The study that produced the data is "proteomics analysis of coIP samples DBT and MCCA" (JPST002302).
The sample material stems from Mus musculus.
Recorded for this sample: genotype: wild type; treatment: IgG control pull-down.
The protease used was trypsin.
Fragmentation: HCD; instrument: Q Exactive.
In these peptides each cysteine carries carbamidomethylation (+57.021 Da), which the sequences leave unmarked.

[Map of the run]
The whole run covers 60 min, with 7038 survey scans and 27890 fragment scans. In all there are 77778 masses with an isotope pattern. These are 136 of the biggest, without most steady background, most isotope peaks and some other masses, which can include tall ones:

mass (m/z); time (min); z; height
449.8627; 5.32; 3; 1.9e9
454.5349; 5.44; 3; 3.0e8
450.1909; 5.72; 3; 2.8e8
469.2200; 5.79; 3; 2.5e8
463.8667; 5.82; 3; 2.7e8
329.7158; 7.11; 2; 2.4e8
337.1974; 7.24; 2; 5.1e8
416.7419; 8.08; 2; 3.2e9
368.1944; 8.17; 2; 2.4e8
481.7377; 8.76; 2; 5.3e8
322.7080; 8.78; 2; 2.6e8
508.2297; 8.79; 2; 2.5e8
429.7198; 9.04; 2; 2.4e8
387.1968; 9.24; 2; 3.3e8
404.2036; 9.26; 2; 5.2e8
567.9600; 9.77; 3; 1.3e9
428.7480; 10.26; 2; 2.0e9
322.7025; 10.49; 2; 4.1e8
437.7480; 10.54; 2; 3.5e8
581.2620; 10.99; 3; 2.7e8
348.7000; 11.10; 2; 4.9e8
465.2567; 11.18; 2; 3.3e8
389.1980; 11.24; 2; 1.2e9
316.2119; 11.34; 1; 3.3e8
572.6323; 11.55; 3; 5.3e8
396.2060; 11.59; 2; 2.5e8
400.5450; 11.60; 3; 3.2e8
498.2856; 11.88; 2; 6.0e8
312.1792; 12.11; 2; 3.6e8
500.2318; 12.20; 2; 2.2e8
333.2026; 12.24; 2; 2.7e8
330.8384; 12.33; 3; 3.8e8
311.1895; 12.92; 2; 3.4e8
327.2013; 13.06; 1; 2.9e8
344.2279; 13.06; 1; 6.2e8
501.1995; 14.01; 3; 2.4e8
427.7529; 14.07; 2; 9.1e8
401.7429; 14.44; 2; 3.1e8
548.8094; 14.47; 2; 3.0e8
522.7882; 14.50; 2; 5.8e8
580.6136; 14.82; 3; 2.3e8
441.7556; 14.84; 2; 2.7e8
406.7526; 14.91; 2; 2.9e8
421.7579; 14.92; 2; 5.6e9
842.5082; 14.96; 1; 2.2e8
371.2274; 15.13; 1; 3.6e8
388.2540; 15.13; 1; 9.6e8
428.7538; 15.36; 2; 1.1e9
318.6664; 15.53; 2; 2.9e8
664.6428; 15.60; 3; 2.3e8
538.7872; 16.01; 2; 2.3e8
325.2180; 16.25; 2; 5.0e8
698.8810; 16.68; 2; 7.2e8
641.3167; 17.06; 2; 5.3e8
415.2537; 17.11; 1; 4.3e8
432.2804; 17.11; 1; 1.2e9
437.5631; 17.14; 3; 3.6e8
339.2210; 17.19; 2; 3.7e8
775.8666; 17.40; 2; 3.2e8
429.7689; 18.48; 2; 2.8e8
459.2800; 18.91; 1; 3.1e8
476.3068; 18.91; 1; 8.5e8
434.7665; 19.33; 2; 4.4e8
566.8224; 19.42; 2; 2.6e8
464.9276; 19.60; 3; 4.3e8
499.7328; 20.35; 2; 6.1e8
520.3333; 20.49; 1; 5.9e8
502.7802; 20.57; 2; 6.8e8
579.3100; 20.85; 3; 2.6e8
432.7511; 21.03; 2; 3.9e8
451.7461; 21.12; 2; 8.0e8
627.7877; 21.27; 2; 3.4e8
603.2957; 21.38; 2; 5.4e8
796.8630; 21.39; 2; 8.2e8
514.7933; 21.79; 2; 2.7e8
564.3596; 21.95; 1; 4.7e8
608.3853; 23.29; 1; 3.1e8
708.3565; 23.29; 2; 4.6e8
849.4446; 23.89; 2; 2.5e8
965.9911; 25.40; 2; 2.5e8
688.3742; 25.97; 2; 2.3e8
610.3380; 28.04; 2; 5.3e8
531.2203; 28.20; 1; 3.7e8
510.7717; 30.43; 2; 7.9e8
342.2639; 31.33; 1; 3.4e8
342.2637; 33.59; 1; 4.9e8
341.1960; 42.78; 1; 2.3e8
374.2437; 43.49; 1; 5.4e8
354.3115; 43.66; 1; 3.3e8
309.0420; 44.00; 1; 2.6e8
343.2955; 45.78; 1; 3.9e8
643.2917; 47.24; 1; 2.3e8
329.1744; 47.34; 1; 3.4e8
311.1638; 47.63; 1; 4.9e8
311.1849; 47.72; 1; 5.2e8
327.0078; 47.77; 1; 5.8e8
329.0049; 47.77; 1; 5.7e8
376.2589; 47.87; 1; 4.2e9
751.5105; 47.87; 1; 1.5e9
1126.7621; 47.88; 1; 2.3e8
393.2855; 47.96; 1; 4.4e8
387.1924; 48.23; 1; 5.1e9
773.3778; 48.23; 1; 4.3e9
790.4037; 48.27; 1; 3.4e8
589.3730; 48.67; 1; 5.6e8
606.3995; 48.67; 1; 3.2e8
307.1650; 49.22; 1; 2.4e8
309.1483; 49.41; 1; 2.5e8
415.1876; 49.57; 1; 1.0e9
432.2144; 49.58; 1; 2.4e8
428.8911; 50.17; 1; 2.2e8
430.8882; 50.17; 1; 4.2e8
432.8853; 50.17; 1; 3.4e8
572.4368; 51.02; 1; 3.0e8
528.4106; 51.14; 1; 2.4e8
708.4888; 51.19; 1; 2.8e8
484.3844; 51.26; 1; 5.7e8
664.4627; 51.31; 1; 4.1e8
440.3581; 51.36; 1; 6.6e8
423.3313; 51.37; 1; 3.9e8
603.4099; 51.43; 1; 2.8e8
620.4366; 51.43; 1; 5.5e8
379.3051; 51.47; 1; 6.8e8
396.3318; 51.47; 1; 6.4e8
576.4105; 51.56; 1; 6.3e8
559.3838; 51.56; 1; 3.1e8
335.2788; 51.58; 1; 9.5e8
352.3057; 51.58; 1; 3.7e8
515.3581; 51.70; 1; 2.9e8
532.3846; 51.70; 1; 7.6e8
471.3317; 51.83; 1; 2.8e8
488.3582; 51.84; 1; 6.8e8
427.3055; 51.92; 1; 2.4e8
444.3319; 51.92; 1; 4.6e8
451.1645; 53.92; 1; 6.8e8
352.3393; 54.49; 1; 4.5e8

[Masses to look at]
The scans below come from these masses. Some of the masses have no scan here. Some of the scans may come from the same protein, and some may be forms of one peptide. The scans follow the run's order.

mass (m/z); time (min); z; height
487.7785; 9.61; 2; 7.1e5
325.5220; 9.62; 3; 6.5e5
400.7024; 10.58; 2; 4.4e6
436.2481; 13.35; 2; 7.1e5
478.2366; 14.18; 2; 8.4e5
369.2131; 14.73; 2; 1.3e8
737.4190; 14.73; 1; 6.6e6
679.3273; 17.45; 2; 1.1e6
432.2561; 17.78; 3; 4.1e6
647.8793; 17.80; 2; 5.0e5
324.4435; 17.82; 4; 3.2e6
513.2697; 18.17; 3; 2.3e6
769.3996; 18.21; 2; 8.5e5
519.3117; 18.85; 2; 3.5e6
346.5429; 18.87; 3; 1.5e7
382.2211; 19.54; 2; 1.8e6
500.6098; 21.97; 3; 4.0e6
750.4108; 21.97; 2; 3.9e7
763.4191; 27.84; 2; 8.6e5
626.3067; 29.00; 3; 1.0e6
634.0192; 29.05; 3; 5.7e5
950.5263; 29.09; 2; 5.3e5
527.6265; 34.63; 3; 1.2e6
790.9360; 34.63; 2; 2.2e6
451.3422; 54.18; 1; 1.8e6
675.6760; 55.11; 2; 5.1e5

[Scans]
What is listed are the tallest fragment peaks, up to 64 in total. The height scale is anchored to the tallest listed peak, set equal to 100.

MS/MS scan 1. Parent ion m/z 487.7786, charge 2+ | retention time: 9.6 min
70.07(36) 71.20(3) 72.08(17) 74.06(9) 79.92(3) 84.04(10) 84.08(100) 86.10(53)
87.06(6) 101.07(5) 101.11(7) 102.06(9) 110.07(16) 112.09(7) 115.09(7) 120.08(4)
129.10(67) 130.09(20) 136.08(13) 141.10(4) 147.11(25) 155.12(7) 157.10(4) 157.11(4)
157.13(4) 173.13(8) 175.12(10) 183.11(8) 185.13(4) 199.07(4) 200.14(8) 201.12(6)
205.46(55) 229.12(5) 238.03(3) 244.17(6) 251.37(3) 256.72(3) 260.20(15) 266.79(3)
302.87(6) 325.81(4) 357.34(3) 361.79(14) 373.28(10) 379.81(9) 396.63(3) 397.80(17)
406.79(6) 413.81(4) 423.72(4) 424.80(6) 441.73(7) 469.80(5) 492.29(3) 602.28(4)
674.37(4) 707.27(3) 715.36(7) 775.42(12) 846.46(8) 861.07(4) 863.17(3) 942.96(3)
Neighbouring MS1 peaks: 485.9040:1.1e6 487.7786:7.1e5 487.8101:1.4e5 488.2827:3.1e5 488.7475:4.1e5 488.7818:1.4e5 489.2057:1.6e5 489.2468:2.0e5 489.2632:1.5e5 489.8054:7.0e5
Top candidate: KATADN(deam)LIK (prob. 95%)
Source protein: Enoyl-CoA delta isomerase 1, mitochondrial (Eci1, P42125)
Fragment matches:
70.07(36) [?] 71.20(3) [?] 72.08(17) [?] 74.06(9) [immonium T] 79.92(3) [?] 84.04(10) [?] 84.08(100) [immonium K-NH3] 86.10(53) [immonium L/I]
87.06(6) [?] 101.07(5) [?] 101.11(7) [a1] 102.06(9) [?] 110.07(16) [?] 112.09(7) [?] 115.09(7) [?] 120.08(4) [?]
129.10(67) [y1-H2O] 130.09(20) [y1-NH3] 136.08(13) [?] 141.10(4) [?] 147.11(25) [y1] 155.12(7) [?] 157.10(4) [?] 157.11(4) [?]
157.13(4) [?] 173.13(8) [?] 175.12(10) [?] 183.11(8) [b2-NH3] 185.13(4) [?] 199.07(4) [?] 200.14(8) [b2] 201.12(6) [?]
205.46(55) [?] 229.12(5) [?] 238.03(3) [?] 244.17(6) [?] 251.37(3) [?] 256.72(3) [?] 260.20(15) [y2] 266.79(3) [?]
302.87(6) [?] 325.81(4) [?] 357.34(3) [?] 361.79(14) [?] 373.28(10) [y3] 379.81(9) [?] 396.63(3) [?] 397.80(17) [?]
406.79(6) [?] 413.81(4) [?] 423.72(4) [?] 424.80(6) [?] 441.73(7) [?] 469.80(5) [?] 492.29(3) [?] 602.28(4) [b6]
674.37(4) [y6] 707.27(3) [?] 715.36(7) [b7] 775.42(12) [y7] 846.46(8) [y8] 861.07(4) [?] 863.17(3) [?] 942.96(3) [?]

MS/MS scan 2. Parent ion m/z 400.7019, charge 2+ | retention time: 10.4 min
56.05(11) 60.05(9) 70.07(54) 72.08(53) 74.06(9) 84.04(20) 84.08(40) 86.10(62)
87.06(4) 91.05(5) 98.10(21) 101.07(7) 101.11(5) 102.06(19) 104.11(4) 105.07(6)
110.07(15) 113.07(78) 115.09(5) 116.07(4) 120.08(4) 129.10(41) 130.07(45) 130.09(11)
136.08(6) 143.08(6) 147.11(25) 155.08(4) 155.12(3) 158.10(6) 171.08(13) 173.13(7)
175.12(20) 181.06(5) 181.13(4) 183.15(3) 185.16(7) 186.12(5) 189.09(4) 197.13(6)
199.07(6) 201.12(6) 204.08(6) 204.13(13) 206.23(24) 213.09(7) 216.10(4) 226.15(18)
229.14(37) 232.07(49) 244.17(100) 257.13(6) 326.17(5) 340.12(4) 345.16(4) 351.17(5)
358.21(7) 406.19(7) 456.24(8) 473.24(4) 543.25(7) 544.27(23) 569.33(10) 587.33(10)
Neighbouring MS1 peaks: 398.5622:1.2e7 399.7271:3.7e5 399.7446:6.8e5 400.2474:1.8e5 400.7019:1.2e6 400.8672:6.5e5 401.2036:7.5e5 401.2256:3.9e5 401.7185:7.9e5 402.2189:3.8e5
Top candidate: (+26)-VMADNPK (prob. 85%)
Source protein: Enoyl-CoA delta isomerase 1, mitochondrial (Eci1, P42125)
Fragment matches:
56.05(11) [?] 60.05(9) [?] 70.07(54) [immonium P] 72.08(53) [immonium V] 74.06(9) [?] 84.04(20) [?] 84.08(40) [immonium K-NH3] 86.10(62) [?]
87.06(4) [immonium N] 91.05(5) [?] 98.10(21) [a1] 101.07(7) [?] 101.11(5) [immonium K] 102.06(19) [?] 104.11(4) [?] 105.07(6) [?]
110.07(15) [?] 113.07(78) [?] 115.09(5) [?] 116.07(4) [?] 120.08(4) [?] 129.10(41) [y1-H2O] 130.07(45) [?] 130.09(11) [y1-NH3]
136.08(6) [?] 143.08(6) [?] 147.11(25) [y1] 155.08(4) [?] 155.12(3) [?] 158.10(6) [?] 171.08(13) [?] 173.13(7) [?]
175.12(20) [?] 181.06(5) [?] 181.13(4) [?] 183.15(3) [?] 185.16(7) [?] 186.12(5) [?] 189.09(4) [?] 197.13(6) [?]
199.07(6) [?] 201.12(6) [?] 204.08(6) [?] 204.13(13) [?] 206.23(24) [?] 213.09(7) [?] 216.10(4) [?] 226.15(18) [y2-H2O]
229.14(37) [a2] 232.07(49) [?] 244.17(100) [y2] 257.13(6) [b2] 326.17(5) [?] 340.12(4) [?] 345.16(4) [?] 351.17(5) [?]
358.21(7) [y3] 406.19(7) [?] 456.24(8) [?] 473.24(4) [y4] 543.25(7) [?] 544.27(23) [y5] 569.33(10) [?] 587.33(10) [?]

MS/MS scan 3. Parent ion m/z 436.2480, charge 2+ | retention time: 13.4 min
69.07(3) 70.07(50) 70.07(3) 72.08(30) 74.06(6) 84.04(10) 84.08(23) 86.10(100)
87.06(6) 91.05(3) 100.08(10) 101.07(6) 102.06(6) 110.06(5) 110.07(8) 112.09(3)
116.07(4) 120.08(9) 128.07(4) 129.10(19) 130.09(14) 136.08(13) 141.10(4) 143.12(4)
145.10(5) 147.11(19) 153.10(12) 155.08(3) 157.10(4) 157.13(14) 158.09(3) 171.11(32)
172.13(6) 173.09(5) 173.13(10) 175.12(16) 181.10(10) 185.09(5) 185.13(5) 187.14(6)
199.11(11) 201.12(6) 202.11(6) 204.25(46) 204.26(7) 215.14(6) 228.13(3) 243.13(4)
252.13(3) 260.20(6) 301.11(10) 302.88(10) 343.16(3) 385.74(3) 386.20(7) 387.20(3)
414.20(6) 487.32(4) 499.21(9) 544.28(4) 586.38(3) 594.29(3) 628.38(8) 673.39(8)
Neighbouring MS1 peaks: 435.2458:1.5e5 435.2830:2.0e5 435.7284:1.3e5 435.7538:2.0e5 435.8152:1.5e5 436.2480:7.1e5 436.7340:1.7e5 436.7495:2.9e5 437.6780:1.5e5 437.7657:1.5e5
Relative to scan 1, this peptide measures about 103.06 Da lighter. Shared peaks include scan 1's y1 and y2. Shifted by that mass: scan 1's b6 to 499.21 (b5 here).
Top candidate: (+26)-ATADNLIK (prob. 85%)
Source protein: Enoyl-CoA delta isomerase 1, mitochondrial (Eci1, P42125)
Fragment matches:
69.07(3) [?] 70.07(50) [a1] 70.07(3) [?] 72.08(30) [?] 74.06(6) [immonium T] 84.04(10) [?] 84.08(23) [immonium K-NH3] 86.10(100) [immonium L/I]
87.06(6) [immonium N] 91.05(3) [?] 100.08(10) [?] 101.07(6) [?] 102.06(6) [?] 110.06(5) [?] 110.07(8) [?] 112.09(3) [?]
116.07(4) [?] 120.08(9) [?] 128.07(4) [?] 129.10(19) [y1-H2O] 130.09(14) [y1-NH3] 136.08(13) [?] 141.10(4) [?] 143.12(4) [?]
145.10(5) [?] 147.11(19) [y1] 153.10(12) [?] 155.08(3) [?] 157.10(4) [?] 157.13(14) [?] 158.09(3) [?] 171.11(32) [a2]
172.13(6) [?] 173.09(5) [?] 173.13(10) [?] 175.12(16) [?] 181.10(10) [b2-H2O] 185.09(5) [?] 185.13(5) [?] 187.14(6) [?]
199.11(11) [b2] 201.12(6) [?] 202.11(6) [?] 204.25(46) [?] 204.26(7) [?] 215.14(6) [?] 228.13(3) [?] 243.13(4) [?]
252.13(3) [b3-H2O] 260.20(6) [y2] 301.11(10) [int(ADN)] 302.88(10) [?] 343.16(3) [int(DNL)] 385.74(3) [?] 386.20(7) [?] 387.20(3) [?]
414.20(6) [int(ADNL)] 487.32(4) [y4] 499.21(9) [b5] 544.28(4) [?] 586.38(3) [?] 594.29(3) [b6-H2O] 628.38(8) [?] 673.39(8) [y6]

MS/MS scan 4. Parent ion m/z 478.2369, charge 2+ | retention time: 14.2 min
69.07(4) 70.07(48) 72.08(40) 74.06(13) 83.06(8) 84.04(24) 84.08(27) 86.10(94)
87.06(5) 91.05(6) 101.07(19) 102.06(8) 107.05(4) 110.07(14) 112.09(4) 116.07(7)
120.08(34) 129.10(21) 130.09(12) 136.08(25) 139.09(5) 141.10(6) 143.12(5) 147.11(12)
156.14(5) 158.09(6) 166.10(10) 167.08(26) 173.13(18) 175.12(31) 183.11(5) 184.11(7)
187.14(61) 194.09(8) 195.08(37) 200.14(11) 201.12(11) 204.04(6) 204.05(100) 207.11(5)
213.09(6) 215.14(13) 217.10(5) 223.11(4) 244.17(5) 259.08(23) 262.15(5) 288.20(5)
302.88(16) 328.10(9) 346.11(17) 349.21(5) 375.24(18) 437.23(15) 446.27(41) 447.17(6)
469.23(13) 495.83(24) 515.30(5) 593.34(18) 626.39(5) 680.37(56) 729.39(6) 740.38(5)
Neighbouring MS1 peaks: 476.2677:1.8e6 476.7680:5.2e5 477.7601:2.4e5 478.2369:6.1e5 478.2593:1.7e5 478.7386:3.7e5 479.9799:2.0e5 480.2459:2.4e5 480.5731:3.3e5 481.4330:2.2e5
Top candidate: QM(ox)SFASIR (prob. 99%)
Source protein: Putative mitochondrial transporter UCP3 (Ucp3, P56501)
Fragment matches:
69.07(4) [?] 70.07(48) [?] 72.08(40) [?] 74.06(13) [?] 83.06(8) [?] 84.04(24) [immonium Q-NH3] 84.08(27) [?] 86.10(94) [immonium L/I]
87.06(5) [?] 91.05(6) [?] 101.07(19) [a1] 102.06(8) [?] 107.05(4) [?] 110.07(14) [?] 112.09(4) [immonium R-NH3] 116.07(7) [?]
120.08(34) [immonium F] 129.10(21) [?] 130.09(12) [?] 136.08(25) [?] 139.09(5) [?] 141.10(6) [?] 143.12(5) [?] 147.11(12) [?]
156.14(5) [?] 158.09(6) [y1-NH3] 166.10(10) [?] 167.08(26) [?] 173.13(18) [?] 175.12(31) [y1] 183.11(5) [?] 184.11(7) [?]
187.14(61) [?] 194.09(8) [?] 195.08(37) [?] 200.14(11) [?] 201.12(11) [?] 204.04(6) [?] 204.05(100) [?] 207.11(5) [?]
213.09(6) [?] 215.14(13) [?] 217.10(5) [?] 223.11(4) [?] 244.17(5) [?] 259.08(23) [b2-NH3] 262.15(5) [?] 288.20(5) [y2]
302.88(16) [?] 328.10(9) [?] 346.11(17) [b3-NH3] 349.21(5) [?] 375.24(18) [y3] 437.23(15) [?] 446.27(41) [y4] 447.17(6) [?]
469.23(13) [p-H2O^2] 495.83(24) [?] 515.30(5) [?] 593.34(18) [y5] 626.39(5) [?] 680.37(56) [y6] 729.39(6) [?] 740.38(5) [?]

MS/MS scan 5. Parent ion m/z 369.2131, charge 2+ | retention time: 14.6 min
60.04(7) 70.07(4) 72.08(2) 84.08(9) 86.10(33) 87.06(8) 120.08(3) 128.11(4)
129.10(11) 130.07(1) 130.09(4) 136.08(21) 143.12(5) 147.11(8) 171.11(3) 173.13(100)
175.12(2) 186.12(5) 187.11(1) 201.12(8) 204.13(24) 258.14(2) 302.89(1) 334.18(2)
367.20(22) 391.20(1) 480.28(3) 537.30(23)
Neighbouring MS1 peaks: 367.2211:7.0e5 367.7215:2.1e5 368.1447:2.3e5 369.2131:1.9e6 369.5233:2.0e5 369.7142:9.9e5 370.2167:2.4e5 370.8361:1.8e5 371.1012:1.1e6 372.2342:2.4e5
Top candidate: SLGLYGK (prob. 99%)
Source protein: Glutathione S-transferase P 1 (Gstp1, P19157) (or a close relative)
Fragment matches:
60.04(7) [a1] 70.07(4) [?] 72.08(2) [?] 84.08(9) [immonium K-NH3] 86.10(33) [immonium L/I] 87.06(8) [?] 120.08(3) [?] 128.11(4) [?]
129.10(11) [y1-H2O] 130.07(1) [?] 130.09(4) [y1-NH3] 136.08(21) [immonium Y] 143.12(5) [int(LG-CO)] 147.11(8) [y1] 171.11(3) [int(LG)] 173.13(100) [a2]
175.12(2) [?] 186.12(5) [y2-H2O] 187.11(1) [y2-NH3] 201.12(8) [b2] 204.13(24) [y2] 258.14(2) [b3] 302.89(1) [?] 334.18(2) [int(GLY)]
367.20(22) [y3] 391.20(1) [int(GLYG)] 480.28(3) [y4] 537.30(23) [y5]

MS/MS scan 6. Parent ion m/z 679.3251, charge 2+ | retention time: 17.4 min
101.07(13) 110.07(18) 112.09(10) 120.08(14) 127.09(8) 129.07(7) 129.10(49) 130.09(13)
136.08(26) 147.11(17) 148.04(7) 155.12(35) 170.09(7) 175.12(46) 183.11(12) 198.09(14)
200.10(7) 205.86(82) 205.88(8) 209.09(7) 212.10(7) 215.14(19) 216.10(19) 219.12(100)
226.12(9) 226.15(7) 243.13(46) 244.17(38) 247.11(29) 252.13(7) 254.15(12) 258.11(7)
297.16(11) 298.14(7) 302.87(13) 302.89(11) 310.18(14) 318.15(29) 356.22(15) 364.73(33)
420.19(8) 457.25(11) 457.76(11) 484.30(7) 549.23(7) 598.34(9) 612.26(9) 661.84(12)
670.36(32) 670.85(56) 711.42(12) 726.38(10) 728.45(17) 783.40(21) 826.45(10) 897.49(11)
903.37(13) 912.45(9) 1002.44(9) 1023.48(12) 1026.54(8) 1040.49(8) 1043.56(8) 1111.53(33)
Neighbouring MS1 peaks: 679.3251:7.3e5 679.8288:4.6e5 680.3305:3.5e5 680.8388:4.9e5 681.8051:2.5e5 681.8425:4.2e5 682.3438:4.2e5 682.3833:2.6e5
Top candidate: M(ox)VAQEGPTAFYK (prob. 99%)
Source protein: Putative mitochondrial transporter UCP3 (Ucp3, P56501)
Fragment matches:
101.07(13) [immonium Q] 110.07(18) [?] 112.09(10) [?] 120.08(14) [immonium F] 127.09(8) [?] 129.07(7) [?] 129.10(49) [y1-H2O] 130.09(13) [y1-NH3]
136.08(26) [immonium Y] 147.11(17) [y1] 148.04(7) [?] 155.12(35) [?] 170.09(7) [?] 175.12(46) [?] 183.11(12) [b2-CH4SO] 198.09(14) [?]
200.10(7) [?] 205.86(82) [?] 205.88(8) [?] 209.09(7) [?] 212.10(7) [?] 215.14(19) [?] 216.10(19) [?] 219.12(100) [a2]
226.12(9) [?] 226.15(7) [?] 243.13(46) [?] 244.17(38) [?] 247.11(29) [b2] 252.13(7) [?] 254.15(12) [b3-CH4SO] 258.11(7) [?]
297.16(11) [?] 298.14(7) [?] 302.87(13) [?] 302.89(11) [?] 310.18(14) [y2] 318.15(29) [b3] 356.22(15) [?] 364.73(33) [?]
420.19(8) [?] 457.25(11) [y3] 457.76(11) [?] 484.30(7) [?] 549.23(7) [?] 598.34(9) [?] 612.26(9) [?] 661.84(12) [?]
670.36(32) [?] 670.85(56) [?] 711.42(12) [?] 726.38(10) [y6] 728.45(17) [?] 783.40(21) [y7] 826.45(10) [?] 897.49(11) [?]
903.37(13) [?] 912.45(9) [y8] 1002.44(9) [?] 1023.48(12) [y9-NH3] 1026.54(8) [?] 1040.49(8) [y9] 1043.56(8) [?] 1111.53(33) [y10]

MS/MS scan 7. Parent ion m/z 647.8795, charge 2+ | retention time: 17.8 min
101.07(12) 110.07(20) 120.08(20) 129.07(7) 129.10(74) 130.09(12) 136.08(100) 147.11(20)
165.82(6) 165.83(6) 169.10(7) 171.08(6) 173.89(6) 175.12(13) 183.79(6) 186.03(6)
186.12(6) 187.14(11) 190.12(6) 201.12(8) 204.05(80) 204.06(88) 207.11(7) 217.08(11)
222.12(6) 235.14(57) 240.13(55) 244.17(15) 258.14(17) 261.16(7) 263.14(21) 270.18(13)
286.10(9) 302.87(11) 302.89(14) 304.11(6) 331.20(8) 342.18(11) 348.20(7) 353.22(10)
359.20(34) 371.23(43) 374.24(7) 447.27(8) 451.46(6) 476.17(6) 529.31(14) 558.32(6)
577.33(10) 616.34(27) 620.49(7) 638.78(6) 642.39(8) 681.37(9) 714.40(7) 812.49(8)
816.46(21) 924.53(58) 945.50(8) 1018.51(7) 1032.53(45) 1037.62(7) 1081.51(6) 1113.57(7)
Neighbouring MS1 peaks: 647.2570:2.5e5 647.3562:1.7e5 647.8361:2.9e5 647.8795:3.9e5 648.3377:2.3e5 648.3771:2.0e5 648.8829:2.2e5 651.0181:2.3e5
Top candidate: EKIPLHVFSPK (prob. 99%)
Source protein: Isoform 2 of PDZ and LIM domain protein 5 (Pdlim5, Q8CI51-2) (or a close relative)
Fragment matches:
101.07(12) [?] 110.07(20) [immonium H] 120.08(20) [immonium F] 129.07(7) [?] 129.10(74) [y1-H2O] 130.09(12) [y1-NH3] 136.08(100) [?] 147.11(20) [y1]
165.82(6) [?] 165.83(6) [?] 169.10(7) [?] 171.08(6) [?] 173.89(6) [?] 175.12(13) [?] 183.79(6) [?] 186.03(6) [?]
186.12(6) [?] 187.14(11) [?] 190.12(6) [?] 201.12(8) [?] 204.05(80) [?] 204.06(88) [?] 207.11(7) [?] 217.08(11) [?]
222.12(6) [?] 235.14(57) [?] 240.13(55) [b2-H2O] 244.17(15) [y2] 258.14(17) [b2] 261.16(7) [?] 263.14(21) [?] 270.18(13) [?]
286.10(9) [?] 302.87(11) [?] 302.89(14) [?] 304.11(6) [?] 331.20(8) [y3] 342.18(11) [?] 348.20(7) [int(PLH)] 353.22(10) [b3-H2O]
359.20(34) [?] 371.23(43) [b3] 374.24(7) [?] 447.27(8) [int(PLHV)] 451.46(6) [?] 476.17(6) [?] 529.31(14) [?] 558.32(6) [?]
577.33(10) [y5] 616.34(27) [?] 620.49(7) [?] 638.78(6) [?] 642.39(8) [?] 681.37(9) [int(PLHVFS)] 714.40(7) [y6] 812.49(8) [?]
816.46(21) [?] 924.53(58) [y8] 945.50(8) [?] 1018.51(7) [?] 1032.53(45) [?] 1037.62(7) [y9] 1081.51(6) [?] 1113.57(7) [?]

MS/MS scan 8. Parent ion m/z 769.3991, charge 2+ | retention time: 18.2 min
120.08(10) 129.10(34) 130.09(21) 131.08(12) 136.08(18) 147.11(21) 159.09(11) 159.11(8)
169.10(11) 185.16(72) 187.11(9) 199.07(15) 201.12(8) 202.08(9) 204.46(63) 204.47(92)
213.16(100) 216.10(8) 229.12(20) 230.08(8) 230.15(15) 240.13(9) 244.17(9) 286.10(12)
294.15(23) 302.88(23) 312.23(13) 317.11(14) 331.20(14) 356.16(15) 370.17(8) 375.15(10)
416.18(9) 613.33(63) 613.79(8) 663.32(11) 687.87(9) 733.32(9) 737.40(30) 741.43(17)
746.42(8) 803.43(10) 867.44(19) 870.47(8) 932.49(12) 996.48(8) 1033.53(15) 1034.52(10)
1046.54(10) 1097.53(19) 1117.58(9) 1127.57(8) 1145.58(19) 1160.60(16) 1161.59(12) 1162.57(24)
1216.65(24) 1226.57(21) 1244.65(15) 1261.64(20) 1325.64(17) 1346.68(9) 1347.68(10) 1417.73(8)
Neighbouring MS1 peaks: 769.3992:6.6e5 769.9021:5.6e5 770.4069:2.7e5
Top candidate: VLVETEGPAGVAVM(ox)K with a sodium ion in place of a proton (+21.982 Da); the site is not settled (prob. 90%)
Source protein: Enoyl-CoA delta isomerase 1, mitochondrial (Eci1, P42125)
Fragment matches:
120.08(10) [?] 129.10(34) [y1-H2O] 130.09(21) [y1-NH3] 131.08(12) [?] 136.08(18) [?] 147.11(21) [y1] 159.09(11) [?] 159.11(8) [?]
169.10(11) [?] 185.16(72) [a2] 187.11(9) [?] 199.07(15) [?] 201.12(8) [?] 202.08(9) [?] 204.46(63) [?] 204.47(92) [?]
213.16(100) [b2] 216.10(8) [?] 229.12(20) [?] 230.08(8) [?] 230.15(15) [y2-CH4SO] 240.13(9) [?] 244.17(9) [?] 286.10(12) [?]
294.15(23) [y2] 302.88(23) [?] 312.23(13) [b3] 317.11(14) [?] 331.20(14) [?] 356.16(15) [?] 370.17(8) [?] 375.15(10) [?]
416.18(9) [?] 613.33(63) [?] 613.79(8) [y12^2] 663.32(11) [y13^2] 687.87(9) [?] 733.32(9) [?] 737.40(30) [p-CH4SO^2] 741.43(17) [?]
746.42(8) [?] 803.43(10) [?] 867.44(19) [?] 870.47(8) [?] 932.49(12) [y10-CH4SO] 996.48(8) [y10] 1033.53(15) [y11-CH4SO] 1034.52(10) [?]
1046.54(10) [?] 1097.53(19) [y11] 1117.58(9) [a12] 1127.57(8) [b12-H2O] 1145.58(19) [b12] 1160.60(16) [?] 1161.59(12) [?] 1162.57(24) [y12-CH4SO]
1216.65(24) [a13] 1226.57(21) [y12] 1244.65(15) [b13] 1261.64(20) [y13-CH4SO] 1325.64(17) [y13] 1346.68(9) [?] 1347.68(10) [?] 1417.73(8) [?]

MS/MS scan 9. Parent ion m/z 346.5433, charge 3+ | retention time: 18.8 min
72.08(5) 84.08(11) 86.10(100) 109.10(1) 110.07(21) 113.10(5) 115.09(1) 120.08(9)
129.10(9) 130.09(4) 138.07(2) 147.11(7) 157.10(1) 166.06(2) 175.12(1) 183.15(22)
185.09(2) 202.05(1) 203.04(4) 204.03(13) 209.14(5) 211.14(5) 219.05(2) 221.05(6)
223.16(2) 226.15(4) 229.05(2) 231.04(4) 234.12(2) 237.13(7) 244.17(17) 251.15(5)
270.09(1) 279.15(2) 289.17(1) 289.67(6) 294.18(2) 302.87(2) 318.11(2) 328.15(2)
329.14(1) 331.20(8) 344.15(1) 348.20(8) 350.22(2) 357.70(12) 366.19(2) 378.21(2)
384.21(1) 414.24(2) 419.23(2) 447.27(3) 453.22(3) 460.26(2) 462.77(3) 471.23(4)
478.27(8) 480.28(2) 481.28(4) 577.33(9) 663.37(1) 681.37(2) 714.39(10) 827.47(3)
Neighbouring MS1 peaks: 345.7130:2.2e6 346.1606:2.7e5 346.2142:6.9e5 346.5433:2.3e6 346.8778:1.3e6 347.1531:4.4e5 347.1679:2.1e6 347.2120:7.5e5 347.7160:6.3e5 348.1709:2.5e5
Compared with scan 7, the neutral mass is about 257.14 Da lighter. Recurring here: that scan's y1, y2, y3, y5 and y6.
Top candidate: IPLHVFSPK (prob. 99%)
Source protein: Isoform 2 of PDZ and LIM domain protein 5 (Pdlim5, Q8CI51-2) (or a close relative)
Fragment matches:
72.08(5) [immonium V] 84.08(11) [immonium K-NH3] 86.10(100) [immonium L/I] 109.10(1) [?] 110.07(21) [immonium H] 113.10(5) [?] 115.09(1) [?] 120.08(9) [immonium F]
129.10(9) [y1-H2O] 130.09(4) [y1-NH3] 138.07(2) [?] 147.11(7) [y1] 157.10(1) [y3-H2O^2] 166.06(2) [?] 175.12(1) [?] 183.15(22) [a2]
185.09(2) [int(SP)] 202.05(1) [?] 203.04(4) [?] 204.03(13) [?] 209.14(5) [int(HV-CO)] 211.14(5) [b2] 219.05(2) [?] 221.05(6) [?]
223.16(2) [int(LH-CO)] 226.15(4) [y2-H2O] 229.05(2) [?] 231.04(4) [?] 234.12(2) [?] 237.13(7) [int(HV)] 244.17(17) [y2] 251.15(5) [int(LH)]
270.09(1) [?] 279.15(2) [?] 289.17(1) [y5^2] 289.67(6) [?] 294.18(2) [?] 302.87(2) [?] 318.11(2) [?] 328.15(2) [?]
329.14(1) [?] 331.20(8) [y3] 344.15(1) [?] 348.20(8) [int(PLH)] 350.22(2) [int(LHV)] 357.70(12) [y6^2] 366.19(2) [?] 378.21(2) [?]
384.21(1) [int(HVF)] 414.24(2) [y7^2] 419.23(2) [?] 447.27(3) [int(PLHV)] 453.22(3) [?] 460.26(2) [y4-H2O] 462.77(3) [y8^2] 471.23(4) [int(HVFS)]
478.27(8) [y4] 480.28(2) [?] 481.28(4) [?] 577.33(9) [y5] 663.37(1) [?] 681.37(2) [int(PLHVFS)] 714.39(10) [y6] 827.47(3) [y7]

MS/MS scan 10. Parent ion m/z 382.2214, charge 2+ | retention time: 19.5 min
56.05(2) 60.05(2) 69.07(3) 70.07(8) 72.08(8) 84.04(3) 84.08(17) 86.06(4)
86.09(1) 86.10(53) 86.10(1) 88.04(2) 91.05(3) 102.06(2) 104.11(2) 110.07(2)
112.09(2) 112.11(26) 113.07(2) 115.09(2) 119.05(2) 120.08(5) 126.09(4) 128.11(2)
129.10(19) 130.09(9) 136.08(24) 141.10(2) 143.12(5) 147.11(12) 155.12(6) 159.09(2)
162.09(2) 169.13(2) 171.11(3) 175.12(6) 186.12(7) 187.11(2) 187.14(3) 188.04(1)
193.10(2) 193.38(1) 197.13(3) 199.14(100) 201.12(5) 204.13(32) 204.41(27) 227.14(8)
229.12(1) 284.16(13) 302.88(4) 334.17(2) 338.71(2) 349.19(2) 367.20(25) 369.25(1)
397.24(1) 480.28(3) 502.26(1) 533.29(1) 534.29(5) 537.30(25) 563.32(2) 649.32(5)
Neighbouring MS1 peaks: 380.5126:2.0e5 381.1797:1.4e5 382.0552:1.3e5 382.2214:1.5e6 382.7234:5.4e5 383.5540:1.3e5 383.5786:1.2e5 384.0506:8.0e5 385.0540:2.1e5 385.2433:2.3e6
Relative to scan 5, the neutral mass is about 26.02 Da heavier. Shared peaks include that scan's y1, y2, y3, y4 and y5. Shifted by that mass: that scan's b2 to 227.14, b3 to 284.16.
Top candidate: (+26)-SLGLYGK (prob. 85%)
Source protein: Glutathione S-transferase P 1 (Gstp1, P19157) (or a close relative)
Fragment matches:
56.05(2) [?] 60.05(2) [immonium S] 69.07(3) [?] 70.07(8) [?] 72.08(8) [?] 84.04(3) [?] 84.08(17) [immonium K-NH3] 86.06(4) [a1]
86.09(1) [?] 86.10(53) [immonium L/I] 86.10(1) [?] 88.04(2) [?] 91.05(3) [?] 102.06(2) [?] 104.11(2) [?] 110.07(2) [?]
112.09(2) [?] 112.11(26) [?] 113.07(2) [?] 115.09(2) [?] 119.05(2) [?] 120.08(5) [?] 126.09(4) [?] 128.11(2) [?]
129.10(19) [y1-H2O] 130.09(9) [y1-NH3] 136.08(24) [immonium Y] 141.10(2) [?] 143.12(5) [int(LG-CO)] 147.11(12) [y1] 155.12(6) [?] 159.09(2) [?]
162.09(2) [?] 169.13(2) [?] 171.11(3) [int(LG)] 175.12(6) [?] 186.12(7) [y2-H2O] 187.11(2) [y2-NH3] 187.14(3) [?] 188.04(1) [?]
193.10(2) [?] 193.38(1) [?] 197.13(3) [?] 199.14(100) [a2] 201.12(5) [?] 204.13(32) [y2] 204.41(27) [?] 227.14(8) [b2]
229.12(1) [?] 284.16(13) [b3] 302.88(4) [?] 334.17(2) [int(GLY)] 338.71(2) [?] 349.19(2) [y3-H2O] 367.20(25) [y3] 369.25(1) [a4]
397.24(1) [b4] 480.28(3) [y4] 502.26(1) [?] 533.29(1) [?] 534.29(5) [?] 537.30(25) [y5] 563.32(2) [?] 649.32(5) [?]

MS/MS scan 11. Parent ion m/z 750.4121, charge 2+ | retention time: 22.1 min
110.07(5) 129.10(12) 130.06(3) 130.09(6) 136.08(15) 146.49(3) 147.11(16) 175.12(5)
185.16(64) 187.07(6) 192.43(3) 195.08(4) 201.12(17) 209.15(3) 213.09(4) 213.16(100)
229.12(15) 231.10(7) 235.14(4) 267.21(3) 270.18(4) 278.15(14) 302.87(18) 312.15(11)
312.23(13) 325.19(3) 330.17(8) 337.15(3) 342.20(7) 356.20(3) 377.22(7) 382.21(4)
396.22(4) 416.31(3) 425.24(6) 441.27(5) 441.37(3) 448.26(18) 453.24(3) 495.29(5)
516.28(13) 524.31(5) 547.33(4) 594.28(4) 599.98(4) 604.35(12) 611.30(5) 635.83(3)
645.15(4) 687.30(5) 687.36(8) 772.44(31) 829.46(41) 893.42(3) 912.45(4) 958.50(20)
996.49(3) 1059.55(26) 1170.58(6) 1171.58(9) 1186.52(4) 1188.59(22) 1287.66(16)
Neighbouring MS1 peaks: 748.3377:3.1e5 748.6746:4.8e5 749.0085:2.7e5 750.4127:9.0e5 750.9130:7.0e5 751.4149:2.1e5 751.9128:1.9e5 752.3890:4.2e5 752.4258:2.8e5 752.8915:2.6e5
Compared with scan 8, this peptide measures about 37.97 Da lighter. The peaks in common include that scan's b2, b3 and y1. Moved by the same mass: that scan's y10 to 958.50, y11 to 1059.55, y12 to 1188.59, y13 to 1287.66.
Top candidate: VLVETEGPAGVAVMK (prob. 99%)
Source protein: Enoyl-CoA delta isomerase 1, mitochondrial (Eci1, P42125)
Fragment matches:
110.07(5) [?] 129.10(12) [y1-H2O] 130.06(3) [?] 130.09(6) [y1-NH3] 136.08(15) [?] 146.49(3) [?] 147.11(16) [y1] 175.12(5) [?]
185.16(64) [a2] 187.07(6) [int(EG)] 192.43(3) [?] 195.08(4) [?] 201.12(17) [int(VE-CO)] 209.15(3) [?] 213.09(4) [int(ET-H2O)] 213.16(100) [b2]
229.12(15) [int(VE)] 231.10(7) [int(ET)] 235.14(4) [?] 267.21(3) [?] 270.18(4) [int(VAV)] 278.15(14) [y2] 302.87(18) [?] 312.15(11) [int(VET-H2O)]
312.23(13) [b3] 325.19(3) [int(PAGV)] 330.17(8) [int(VET)] 337.15(3) [?] 342.20(7) [int(LVE)] 356.20(3) [?] 377.22(7) [y3] 382.21(4) [?]
396.22(4) [int(PAGVA)] 416.31(3) [?] 425.24(6) [?] 441.27(5) [b4] 441.37(3) [?] 448.26(18) [y4] 453.24(3) [?] 495.29(5) [int(PAGVAV)]
516.28(13) [?] 524.31(5) [b5-H2O] 547.33(4) [y5] 594.28(4) [?] 599.98(4) [?] 604.35(12) [y6] 611.30(5) [?] 635.83(3) [?]
645.15(4) [?] 687.30(5) [?] 687.36(8) [?] 772.44(31) [y8] 829.46(41) [y9] 893.42(3) [?] 912.45(4) [?] 958.50(20) [y10]
996.49(3) [?] 1059.55(26) [y11] 1170.58(6) [y12-H2O] 1171.58(9) [?] 1186.52(4) [?] 1188.59(22) [y12] 1287.66(16) [y13]

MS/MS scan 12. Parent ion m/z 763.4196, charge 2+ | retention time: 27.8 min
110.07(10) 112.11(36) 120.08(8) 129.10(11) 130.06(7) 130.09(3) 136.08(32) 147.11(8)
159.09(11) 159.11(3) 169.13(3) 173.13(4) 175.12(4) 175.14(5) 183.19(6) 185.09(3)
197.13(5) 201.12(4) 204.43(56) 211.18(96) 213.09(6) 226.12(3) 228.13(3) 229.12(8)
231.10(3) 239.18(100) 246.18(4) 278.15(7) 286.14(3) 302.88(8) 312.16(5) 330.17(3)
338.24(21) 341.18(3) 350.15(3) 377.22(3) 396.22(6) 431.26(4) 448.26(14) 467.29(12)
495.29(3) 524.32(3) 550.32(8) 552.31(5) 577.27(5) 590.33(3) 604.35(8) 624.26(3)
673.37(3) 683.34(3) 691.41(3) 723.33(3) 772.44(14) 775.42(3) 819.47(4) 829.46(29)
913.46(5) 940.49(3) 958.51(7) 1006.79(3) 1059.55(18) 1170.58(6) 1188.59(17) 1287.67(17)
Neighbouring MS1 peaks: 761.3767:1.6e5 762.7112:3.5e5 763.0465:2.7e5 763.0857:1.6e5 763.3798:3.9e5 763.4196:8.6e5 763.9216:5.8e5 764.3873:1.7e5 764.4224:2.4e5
Against scan 11, this peptide measures about 26.01 Da heavier. Recurring here: that scan's y4, y6, y8, y9, y10, y11, y12 and y13. Moved by the same mass: scan 11's b2 to 239.18, b3 to 338.24, b4 to 467.29.
Top candidate: (+26)-VLVETEGPAGVAVMK (prob. 85%)
Source protein: Enoyl-CoA delta isomerase 1, mitochondrial (Eci1, P42125)
Fragment matches:
110.07(10) [?] 112.11(36) [?] 120.08(8) [?] 129.10(11) [y1-H2O] 130.06(7) [?] 130.09(3) [y1-NH3] 136.08(32) [?] 147.11(8) [y1]
159.09(11) [?] 159.11(3) [?] 169.13(3) [?] 173.13(4) [?] 175.12(4) [?] 175.14(5) [?] 183.19(6) [?] 185.09(3) [?]
197.13(5) [?] 201.12(4) [int(VE-CO)] 204.43(56) [?] 211.18(96) [a2] 213.09(6) [int(ET-H2O)] 226.12(3) [int(GPA)] 228.13(3) [int(AGV)] 229.12(8) [int(VE)]
231.10(3) [int(ET)] 239.18(100) [b2] 246.18(4) [?] 278.15(7) [y2] 286.14(3) [?] 302.88(8) [?] 312.16(5) [int(VET-H2O)] 330.17(3) [int(VET)]
338.24(21) [b3] 341.18(3) [?] 350.15(3) [?] 377.22(3) [y3] 396.22(6) [int(PAGVA)] 431.26(4) [?] 448.26(14) [y4] 467.29(12) [b4]
495.29(3) [int(PAGVAV)] 524.32(3) [?] 550.32(8) [b5-H2O] 552.31(5) [?] 577.27(5) [?] 590.33(3) [?] 604.35(8) [y6] 624.26(3) [?]
673.37(3) [?] 683.34(3) [?] 691.41(3) [?] 723.33(3) [?] 772.44(14) [y8] 775.42(3) [?] 819.47(4) [?] 829.46(29) [y9]
913.46(5) [?] 940.49(3) [y10-H2O] 958.51(7) [y10] 1006.79(3) [?] 1059.55(18) [y11] 1170.58(6) [y12-H2O] 1188.59(17) [y12] 1287.67(17) [y13]

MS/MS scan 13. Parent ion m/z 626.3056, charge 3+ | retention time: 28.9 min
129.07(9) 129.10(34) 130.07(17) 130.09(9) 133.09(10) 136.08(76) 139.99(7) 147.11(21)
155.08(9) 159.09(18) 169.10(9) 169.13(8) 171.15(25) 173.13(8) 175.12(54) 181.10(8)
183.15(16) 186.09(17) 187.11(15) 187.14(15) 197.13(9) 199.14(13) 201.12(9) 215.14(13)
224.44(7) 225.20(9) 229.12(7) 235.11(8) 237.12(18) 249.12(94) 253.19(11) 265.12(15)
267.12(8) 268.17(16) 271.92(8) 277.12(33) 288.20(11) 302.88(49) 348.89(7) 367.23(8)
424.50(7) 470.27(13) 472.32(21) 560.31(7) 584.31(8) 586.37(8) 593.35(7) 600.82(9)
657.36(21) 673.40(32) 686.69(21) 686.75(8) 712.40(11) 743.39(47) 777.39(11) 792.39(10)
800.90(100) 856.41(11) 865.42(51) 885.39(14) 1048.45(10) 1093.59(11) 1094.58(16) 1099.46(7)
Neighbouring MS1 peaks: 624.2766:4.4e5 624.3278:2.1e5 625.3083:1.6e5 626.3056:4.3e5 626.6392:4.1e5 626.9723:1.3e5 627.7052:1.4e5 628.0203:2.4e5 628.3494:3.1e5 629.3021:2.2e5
Top candidate: none found

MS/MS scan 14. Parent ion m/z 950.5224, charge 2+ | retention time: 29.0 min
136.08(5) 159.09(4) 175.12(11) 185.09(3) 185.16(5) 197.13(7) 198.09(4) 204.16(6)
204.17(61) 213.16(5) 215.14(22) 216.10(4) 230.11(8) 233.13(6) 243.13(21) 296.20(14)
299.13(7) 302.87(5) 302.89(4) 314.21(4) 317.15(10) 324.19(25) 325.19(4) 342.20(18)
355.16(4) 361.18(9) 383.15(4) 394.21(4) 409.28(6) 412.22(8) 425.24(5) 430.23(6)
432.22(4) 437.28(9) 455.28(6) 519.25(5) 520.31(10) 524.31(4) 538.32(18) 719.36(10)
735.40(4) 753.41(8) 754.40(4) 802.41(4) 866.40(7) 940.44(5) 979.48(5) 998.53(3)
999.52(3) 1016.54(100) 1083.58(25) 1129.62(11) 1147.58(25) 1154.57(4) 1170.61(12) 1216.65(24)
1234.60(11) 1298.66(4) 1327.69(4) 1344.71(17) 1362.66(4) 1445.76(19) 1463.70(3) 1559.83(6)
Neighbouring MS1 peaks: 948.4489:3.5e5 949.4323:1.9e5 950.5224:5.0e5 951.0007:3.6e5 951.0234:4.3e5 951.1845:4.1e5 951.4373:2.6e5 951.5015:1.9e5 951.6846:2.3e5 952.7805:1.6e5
Top candidate: EIVLTQSIPSLTVSAGER (prob. 99%)
Source protein: Immunoglobulin kappa variable 8-16 (Igkv8-16, A0A0G2JDG9)
Fragment matches:
136.08(5) [?] 159.09(4) [?] 175.12(11) [y1] 185.09(3) [int(PS)] 185.16(5) [int(IV-CO)] 197.13(7) [?] 198.09(4) [int(QS-H2O)] 204.16(6) [?]
204.17(61) [?] 213.16(5) [int(IV)] 215.14(22) [a2] 216.10(4) [int(QS)] 230.11(8) [int(TQ)] 233.13(6) [?] 243.13(21) [b2] 296.20(14) [?]
299.13(7) [int(TQS-H2O)] 302.87(5) [?] 302.89(4) [?] 314.21(4) [a3] 317.15(10) [int(TQS)] 324.19(25) [b3-H2O] 325.19(4) [?] 342.20(18) [b3]
355.16(4) [?] 361.18(9) [y3] 383.15(4) [?] 394.21(4) [?] 409.28(6) [?] 412.22(8) [?] 425.24(5) [?] 430.23(6) [int(LTQS)]
432.22(4) [y4] 437.28(9) [b4-H2O] 455.28(6) [b4] 519.25(5) [y5] 520.31(10) [?] 524.31(4) [?] 538.32(18) [b5-H2O] 719.36(10) [y7]
735.40(4) [?] 753.41(8) [b7-H2O] 754.40(4) [b7-NH3] 802.41(4) [?] 866.40(7) [?] 940.44(5) [?] 979.48(5) [?] 998.53(3) [y10-H2O]
999.52(3) [?] 1016.54(100) [y10] 1083.58(25) [?] 1129.62(11) [y11] 1147.58(25) [?] 1154.57(4) [?] 1170.61(12) [?] 1216.65(24) [y12]
1234.60(11) [?] 1298.66(4) [?] 1327.69(4) [y13-NH3] 1344.71(17) [y13] 1362.66(4) [?] 1445.76(19) [y14] 1463.70(3) [?] 1559.83(6) [?]

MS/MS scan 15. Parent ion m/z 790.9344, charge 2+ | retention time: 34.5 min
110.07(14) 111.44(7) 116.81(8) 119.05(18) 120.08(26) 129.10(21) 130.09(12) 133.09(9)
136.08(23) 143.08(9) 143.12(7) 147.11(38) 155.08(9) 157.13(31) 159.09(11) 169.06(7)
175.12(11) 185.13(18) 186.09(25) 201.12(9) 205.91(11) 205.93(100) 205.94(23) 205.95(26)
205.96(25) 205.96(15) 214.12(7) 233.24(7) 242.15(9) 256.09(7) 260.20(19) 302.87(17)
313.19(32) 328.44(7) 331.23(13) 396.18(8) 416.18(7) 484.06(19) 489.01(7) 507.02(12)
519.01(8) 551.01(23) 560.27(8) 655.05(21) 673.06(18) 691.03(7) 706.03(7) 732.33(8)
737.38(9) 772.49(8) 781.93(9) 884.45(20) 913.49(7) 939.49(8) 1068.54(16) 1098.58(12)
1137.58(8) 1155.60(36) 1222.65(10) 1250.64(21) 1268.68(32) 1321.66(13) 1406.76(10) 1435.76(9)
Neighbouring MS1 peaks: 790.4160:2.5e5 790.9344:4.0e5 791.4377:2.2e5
Top candidate: ALQLGTLFSPAEALK and a sodium ion in place of a proton (+21.982 Da), position not fixed by the fragments (prob. 90%)
Source protein: Enoyl-CoA delta isomerase 1, mitochondrial (Eci1, P42125)
Fragment matches:
110.07(14) [?] 111.44(7) [?] 116.81(8) [?] 119.05(18) [?] 120.08(26) [immonium F] 129.10(21) [y1-H2O] 130.09(12) [y1-NH3] 133.09(9) [?]
136.08(23) [?] 143.08(9) [?] 143.12(7) [?] 147.11(38) [y1] 155.08(9) [?] 157.13(31) [a2] 159.09(11) [?] 169.06(7) [?]
175.12(11) [?] 185.13(18) [b2] 186.09(25) [?] 201.12(9) [?] 205.91(11) [?] 205.93(100) [?] 205.94(23) [?] 205.95(26) [?]
205.96(25) [?] 205.96(15) [?] 214.12(7) [?] 233.24(7) [?] 242.15(9) [?] 256.09(7) [?] 260.20(19) [y2] 302.87(17) [?]
313.19(32) [b3] 328.44(7) [?] 331.23(13) [y3] 396.18(8) [?] 416.18(7) [?] 484.06(19) [?] 489.01(7) [?] 507.02(12) [?]
519.01(8) [?] 551.01(23) [?] 560.27(8) [?] 655.05(21) [?] 673.06(18) [?] 691.03(7) [?] 706.03(7) [?] 732.33(8) [?]
737.38(9) [y7] 772.49(8) [?] 781.93(9) [p-H2O^2] 884.45(20) [y8] 913.49(7) [?] 939.49(8) [?] 1068.54(16) [?] 1098.58(12) [y10]
1137.58(8) [y11-H2O] 1155.60(36) [y11] 1222.65(10) [a12] 1250.64(21) [b12] 1268.68(32) [y12] 1321.66(13) [b13] 1406.76(10) [?] 1435.76(9) [?]

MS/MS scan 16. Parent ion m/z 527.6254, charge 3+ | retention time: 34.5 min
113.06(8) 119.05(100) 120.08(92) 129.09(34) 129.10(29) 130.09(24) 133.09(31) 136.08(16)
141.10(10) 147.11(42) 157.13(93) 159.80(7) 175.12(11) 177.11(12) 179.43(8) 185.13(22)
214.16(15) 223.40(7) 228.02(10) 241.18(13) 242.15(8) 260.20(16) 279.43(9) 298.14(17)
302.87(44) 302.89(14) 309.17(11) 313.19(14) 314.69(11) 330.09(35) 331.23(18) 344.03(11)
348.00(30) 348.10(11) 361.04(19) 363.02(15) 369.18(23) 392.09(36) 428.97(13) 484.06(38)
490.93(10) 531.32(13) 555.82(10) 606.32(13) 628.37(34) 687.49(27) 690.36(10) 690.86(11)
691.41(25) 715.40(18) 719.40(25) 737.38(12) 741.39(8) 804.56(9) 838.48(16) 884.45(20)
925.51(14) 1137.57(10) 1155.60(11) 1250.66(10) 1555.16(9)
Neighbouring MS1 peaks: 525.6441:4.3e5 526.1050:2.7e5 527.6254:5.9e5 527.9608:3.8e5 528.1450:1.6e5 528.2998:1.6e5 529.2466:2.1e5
Same neutral mass and time as scan 15, whose b2, b3, b12, y2, y3, y7, y8 and y11 recur. So this is probably the same peptide, although on its own this scan gives no match.
Top candidate: no confident match

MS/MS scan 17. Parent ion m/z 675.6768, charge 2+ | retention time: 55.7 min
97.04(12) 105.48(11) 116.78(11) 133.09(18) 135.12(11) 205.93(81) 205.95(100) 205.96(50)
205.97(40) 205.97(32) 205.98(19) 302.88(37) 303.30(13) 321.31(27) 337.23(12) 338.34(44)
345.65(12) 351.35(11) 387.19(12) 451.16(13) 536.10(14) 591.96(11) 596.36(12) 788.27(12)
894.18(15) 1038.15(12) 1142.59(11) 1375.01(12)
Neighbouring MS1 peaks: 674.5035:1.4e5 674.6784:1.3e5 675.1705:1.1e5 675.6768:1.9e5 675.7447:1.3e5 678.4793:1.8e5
Top candidate: no reliable match

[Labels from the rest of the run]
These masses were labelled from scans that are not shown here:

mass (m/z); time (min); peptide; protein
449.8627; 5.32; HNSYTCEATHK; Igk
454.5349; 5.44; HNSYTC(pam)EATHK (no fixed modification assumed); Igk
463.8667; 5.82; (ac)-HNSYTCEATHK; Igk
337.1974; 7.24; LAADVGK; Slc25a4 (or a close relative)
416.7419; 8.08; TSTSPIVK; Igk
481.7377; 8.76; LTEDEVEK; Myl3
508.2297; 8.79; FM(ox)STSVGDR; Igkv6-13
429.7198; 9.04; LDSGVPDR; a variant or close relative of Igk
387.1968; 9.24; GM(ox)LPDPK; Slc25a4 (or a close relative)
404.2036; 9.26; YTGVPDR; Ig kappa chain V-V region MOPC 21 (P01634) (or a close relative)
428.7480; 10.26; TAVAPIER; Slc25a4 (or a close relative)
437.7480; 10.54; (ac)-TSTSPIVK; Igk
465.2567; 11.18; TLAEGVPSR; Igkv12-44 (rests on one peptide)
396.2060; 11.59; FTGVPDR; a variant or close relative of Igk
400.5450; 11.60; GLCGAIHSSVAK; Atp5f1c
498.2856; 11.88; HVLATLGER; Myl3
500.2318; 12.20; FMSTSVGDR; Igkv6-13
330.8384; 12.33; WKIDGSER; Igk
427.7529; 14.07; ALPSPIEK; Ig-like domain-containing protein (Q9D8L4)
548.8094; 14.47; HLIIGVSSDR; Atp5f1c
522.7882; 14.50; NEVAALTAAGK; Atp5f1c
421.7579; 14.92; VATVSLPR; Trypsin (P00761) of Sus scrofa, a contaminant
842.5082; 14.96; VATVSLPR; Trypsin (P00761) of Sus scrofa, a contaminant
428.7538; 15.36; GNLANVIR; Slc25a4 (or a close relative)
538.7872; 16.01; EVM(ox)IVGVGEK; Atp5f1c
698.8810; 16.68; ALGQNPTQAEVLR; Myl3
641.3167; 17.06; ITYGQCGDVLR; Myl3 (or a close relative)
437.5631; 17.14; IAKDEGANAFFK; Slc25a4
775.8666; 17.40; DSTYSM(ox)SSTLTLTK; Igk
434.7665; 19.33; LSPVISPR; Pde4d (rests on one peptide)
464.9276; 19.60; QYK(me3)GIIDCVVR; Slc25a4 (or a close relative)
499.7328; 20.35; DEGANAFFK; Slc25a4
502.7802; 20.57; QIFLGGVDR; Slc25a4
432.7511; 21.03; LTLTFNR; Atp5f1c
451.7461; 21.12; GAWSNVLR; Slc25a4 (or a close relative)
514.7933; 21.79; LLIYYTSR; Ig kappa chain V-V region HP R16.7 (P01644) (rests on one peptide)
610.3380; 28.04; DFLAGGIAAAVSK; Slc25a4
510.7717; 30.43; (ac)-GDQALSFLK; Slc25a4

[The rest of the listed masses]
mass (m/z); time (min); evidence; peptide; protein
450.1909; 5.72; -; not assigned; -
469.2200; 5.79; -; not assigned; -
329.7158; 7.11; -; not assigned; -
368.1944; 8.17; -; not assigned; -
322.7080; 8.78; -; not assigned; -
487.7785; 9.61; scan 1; KATADN(deam)LIK; Eci1
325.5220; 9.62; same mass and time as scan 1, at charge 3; KATADN(deam)LIK; Eci1
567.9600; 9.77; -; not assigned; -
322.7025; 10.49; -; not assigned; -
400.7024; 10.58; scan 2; (+26)-VMADNPK; Eci1
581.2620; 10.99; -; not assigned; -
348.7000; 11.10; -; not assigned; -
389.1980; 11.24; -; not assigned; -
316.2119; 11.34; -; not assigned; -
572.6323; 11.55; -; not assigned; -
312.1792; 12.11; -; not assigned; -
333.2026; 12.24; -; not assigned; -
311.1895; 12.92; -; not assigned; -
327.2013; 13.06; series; probably a PEG-type polymer or detergent, in a series 44.026 Da apart in neutral mass; -
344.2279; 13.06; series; probably a PEG-type polymer or detergent, in a series 44.026 Da apart in neutral mass; -
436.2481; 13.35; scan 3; (+26)-ATADNLIK; Eci1
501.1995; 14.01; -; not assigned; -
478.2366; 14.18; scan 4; QM(ox)SFASIR; Ucp3
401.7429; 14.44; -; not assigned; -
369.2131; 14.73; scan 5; SLGLYGK; Gstp1 (or a close relative)
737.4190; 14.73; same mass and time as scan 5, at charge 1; SLGLYGK; Gstp1 (or a close relative)
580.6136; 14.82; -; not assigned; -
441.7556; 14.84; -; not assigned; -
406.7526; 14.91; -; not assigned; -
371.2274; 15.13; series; probably a PEG-type polymer or detergent, in a series 44.026 Da apart in neutral mass; -
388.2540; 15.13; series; probably a PEG-type polymer or detergent, in a series 44.026 Da apart in neutral mass; -
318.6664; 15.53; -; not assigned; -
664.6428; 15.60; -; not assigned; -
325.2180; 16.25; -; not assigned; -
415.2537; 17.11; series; probably a PEG-type polymer or detergent, in a series 44.026 Da apart in neutral mass; -
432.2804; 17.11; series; probably a PEG-type polymer or detergent, in a series 44.026 Da apart in neutral mass; -
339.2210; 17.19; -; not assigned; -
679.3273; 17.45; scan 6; M(ox)VAQEGPTAFYK; Ucp3
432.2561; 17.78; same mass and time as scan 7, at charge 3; EKIPLHVFSPK; Pdlim5 (or a close relative)
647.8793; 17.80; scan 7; EKIPLHVFSPK; Pdlim5 (or a close relative)
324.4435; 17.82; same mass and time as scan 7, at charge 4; EKIPLHVFSPK; Pdlim5 (or a close relative)
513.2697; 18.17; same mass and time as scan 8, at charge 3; VLVETEGPAGVAVM(ox)K with a sodium ion in place of a proton (+21.982 Da); the site is not settled; Eci1
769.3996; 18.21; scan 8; VLVETEGPAGVAVM(ox)K + a sodium ion in place of a proton (+21.982 Da) (site open); Eci1
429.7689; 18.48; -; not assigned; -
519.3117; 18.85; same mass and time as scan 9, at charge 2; IPLHVFSPK; Pdlim5 (or a close relative)
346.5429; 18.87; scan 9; IPLHVFSPK; Pdlim5 (or a close relative)
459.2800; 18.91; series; probably a PEG-type polymer or detergent, in a series 44.026 Da apart in neutral mass; -
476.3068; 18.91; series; probably a PEG-type polymer or detergent, in a series 44.026 Da apart in neutral mass; -
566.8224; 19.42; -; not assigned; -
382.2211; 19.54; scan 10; (+26)-SLGLYGK; Gstp1 (or a close relative)
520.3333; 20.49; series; probably a PEG-type polymer or detergent, in a series 44.026 Da apart in neutral mass; -
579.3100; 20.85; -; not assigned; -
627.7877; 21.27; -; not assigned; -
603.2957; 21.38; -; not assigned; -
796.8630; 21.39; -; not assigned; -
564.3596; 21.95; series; probably a PEG-type polymer or detergent, in a series 44.026 Da apart in neutral mass; -
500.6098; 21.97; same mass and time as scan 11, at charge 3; VLVETEGPAGVAVMK; Eci1
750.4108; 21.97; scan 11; VLVETEGPAGVAVMK; Eci1
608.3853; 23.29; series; probably a PEG-type polymer or detergent, in a series 44.026 Da apart in neutral mass; -
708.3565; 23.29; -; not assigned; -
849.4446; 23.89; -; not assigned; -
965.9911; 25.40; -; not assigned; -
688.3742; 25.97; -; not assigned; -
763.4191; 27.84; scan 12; (+26)-VLVETEGPAGVAVMK; Eci1
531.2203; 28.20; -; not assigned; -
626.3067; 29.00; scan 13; not assigned; -
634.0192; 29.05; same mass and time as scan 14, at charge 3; EIVLTQSIPSLTVSAGER; Igkv8-16
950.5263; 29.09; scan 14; EIVLTQSIPSLTVSAGER; Igkv8-16
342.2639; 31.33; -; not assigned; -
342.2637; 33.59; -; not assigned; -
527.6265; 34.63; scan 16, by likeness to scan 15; ALQLGTLFSPAEALK with a sodium ion in place of a proton (+21.982 Da); the site is not settled; Eci1
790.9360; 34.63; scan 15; ALQLGTLFSPAEALK + a sodium ion in place of a proton (+21.982 Da) (site open); Eci1
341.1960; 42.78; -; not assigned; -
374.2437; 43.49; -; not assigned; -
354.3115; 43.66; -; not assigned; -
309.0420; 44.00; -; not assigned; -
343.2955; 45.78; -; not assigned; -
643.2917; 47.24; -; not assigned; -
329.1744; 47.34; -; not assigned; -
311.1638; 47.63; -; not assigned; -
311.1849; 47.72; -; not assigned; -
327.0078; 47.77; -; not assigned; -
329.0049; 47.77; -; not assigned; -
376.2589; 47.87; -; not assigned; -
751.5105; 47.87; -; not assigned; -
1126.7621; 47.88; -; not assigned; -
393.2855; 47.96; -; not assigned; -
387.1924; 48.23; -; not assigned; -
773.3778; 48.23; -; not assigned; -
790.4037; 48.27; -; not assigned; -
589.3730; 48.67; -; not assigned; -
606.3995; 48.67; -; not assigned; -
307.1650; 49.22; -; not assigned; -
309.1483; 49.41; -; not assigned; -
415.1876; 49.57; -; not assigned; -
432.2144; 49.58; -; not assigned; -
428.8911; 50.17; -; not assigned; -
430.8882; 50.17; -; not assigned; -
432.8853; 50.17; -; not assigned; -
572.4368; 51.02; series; probably a PEG-type polymer or detergent, in a series 44.026 Da apart in neutral mass; -
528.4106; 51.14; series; probably a PEG-type polymer or detergent, in a series 44.026 Da apart in neutral mass; -
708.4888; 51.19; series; probably a PEG-type polymer or detergent, in a series 44.026 Da apart in neutral mass; -
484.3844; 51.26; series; probably a PEG-type polymer or detergent, in a series 44.026 Da apart in neutral mass; -
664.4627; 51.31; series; probably a PEG-type polymer or detergent, in a series 44.026 Da apart in neutral mass; -
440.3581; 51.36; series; probably a PEG-type polymer or detergent, in a series 44.026 Da apart in neutral mass; -
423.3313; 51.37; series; probably a PEG-type polymer or detergent, in a series 44.026 Da apart in neutral mass; -
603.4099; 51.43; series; probably a PEG-type polymer or detergent, in a series 44.026 Da apart in neutral mass; -
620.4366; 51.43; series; probably a PEG-type polymer or detergent, in a series 44.026 Da apart in neutral mass; -
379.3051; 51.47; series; probably a PEG-type polymer or detergent, in a series 44.026 Da apart in neutral mass; -
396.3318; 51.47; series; probably a PEG-type polymer or detergent, in a series 44.026 Da apart in neutral mass; -
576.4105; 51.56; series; probably a PEG-type polymer or detergent, in a series 44.026 Da apart in neutral mass; -
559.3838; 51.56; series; probably a PEG-type polymer or detergent, in a series 44.026 Da apart in neutral mass; -
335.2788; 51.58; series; probably a PEG-type polymer or detergent, in a series 44.026 Da apart in neutral mass; -
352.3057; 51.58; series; probably a PEG-type polymer or detergent, in a series 44.026 Da apart in neutral mass; -
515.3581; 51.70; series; probably a PEG-type polymer or detergent, in a series 44.026 Da apart in neutral mass; -
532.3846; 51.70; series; probably a PEG-type polymer or detergent, in a series 44.026 Da apart in neutral mass; -
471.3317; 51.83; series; probably a PEG-type polymer or detergent, in a series 44.026 Da apart in neutral mass; -
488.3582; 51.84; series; probably a PEG-type polymer or detergent, in a series 44.026 Da apart in neutral mass; -
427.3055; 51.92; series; probably a PEG-type polymer or detergent, in a series 44.026 Da apart in neutral mass; -
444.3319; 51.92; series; probably a PEG-type polymer or detergent, in a series 44.026 Da apart in neutral mass; -
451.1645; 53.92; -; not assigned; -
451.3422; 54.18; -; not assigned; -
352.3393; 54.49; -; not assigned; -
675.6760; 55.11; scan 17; not assigned; -

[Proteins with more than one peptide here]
- Scans 1, 2, 3, 8, 11, 12 and 15: 5 peptides of Enoyl-CoA delta isomerase 1, mitochondrial (Eci1, P42125). These scans cover residues 34-48, 152-158, 192-206 and 247-255 of its 289 residues.
- Scans 4 and 6: 2 peptides of Putative mitochondrial transporter UCP3 (Ucp3, P56501). These scans cover residues 85-92 and 259-270 of its 308 residues.
- Scans 7 and 9: 2 peptides of Isoform 2 of PDZ and LIM domain protein 5 (Pdlim5, Q8CI51-2). These scans cover residues 308-318 of its 337 residues. Each could also come from a close relative.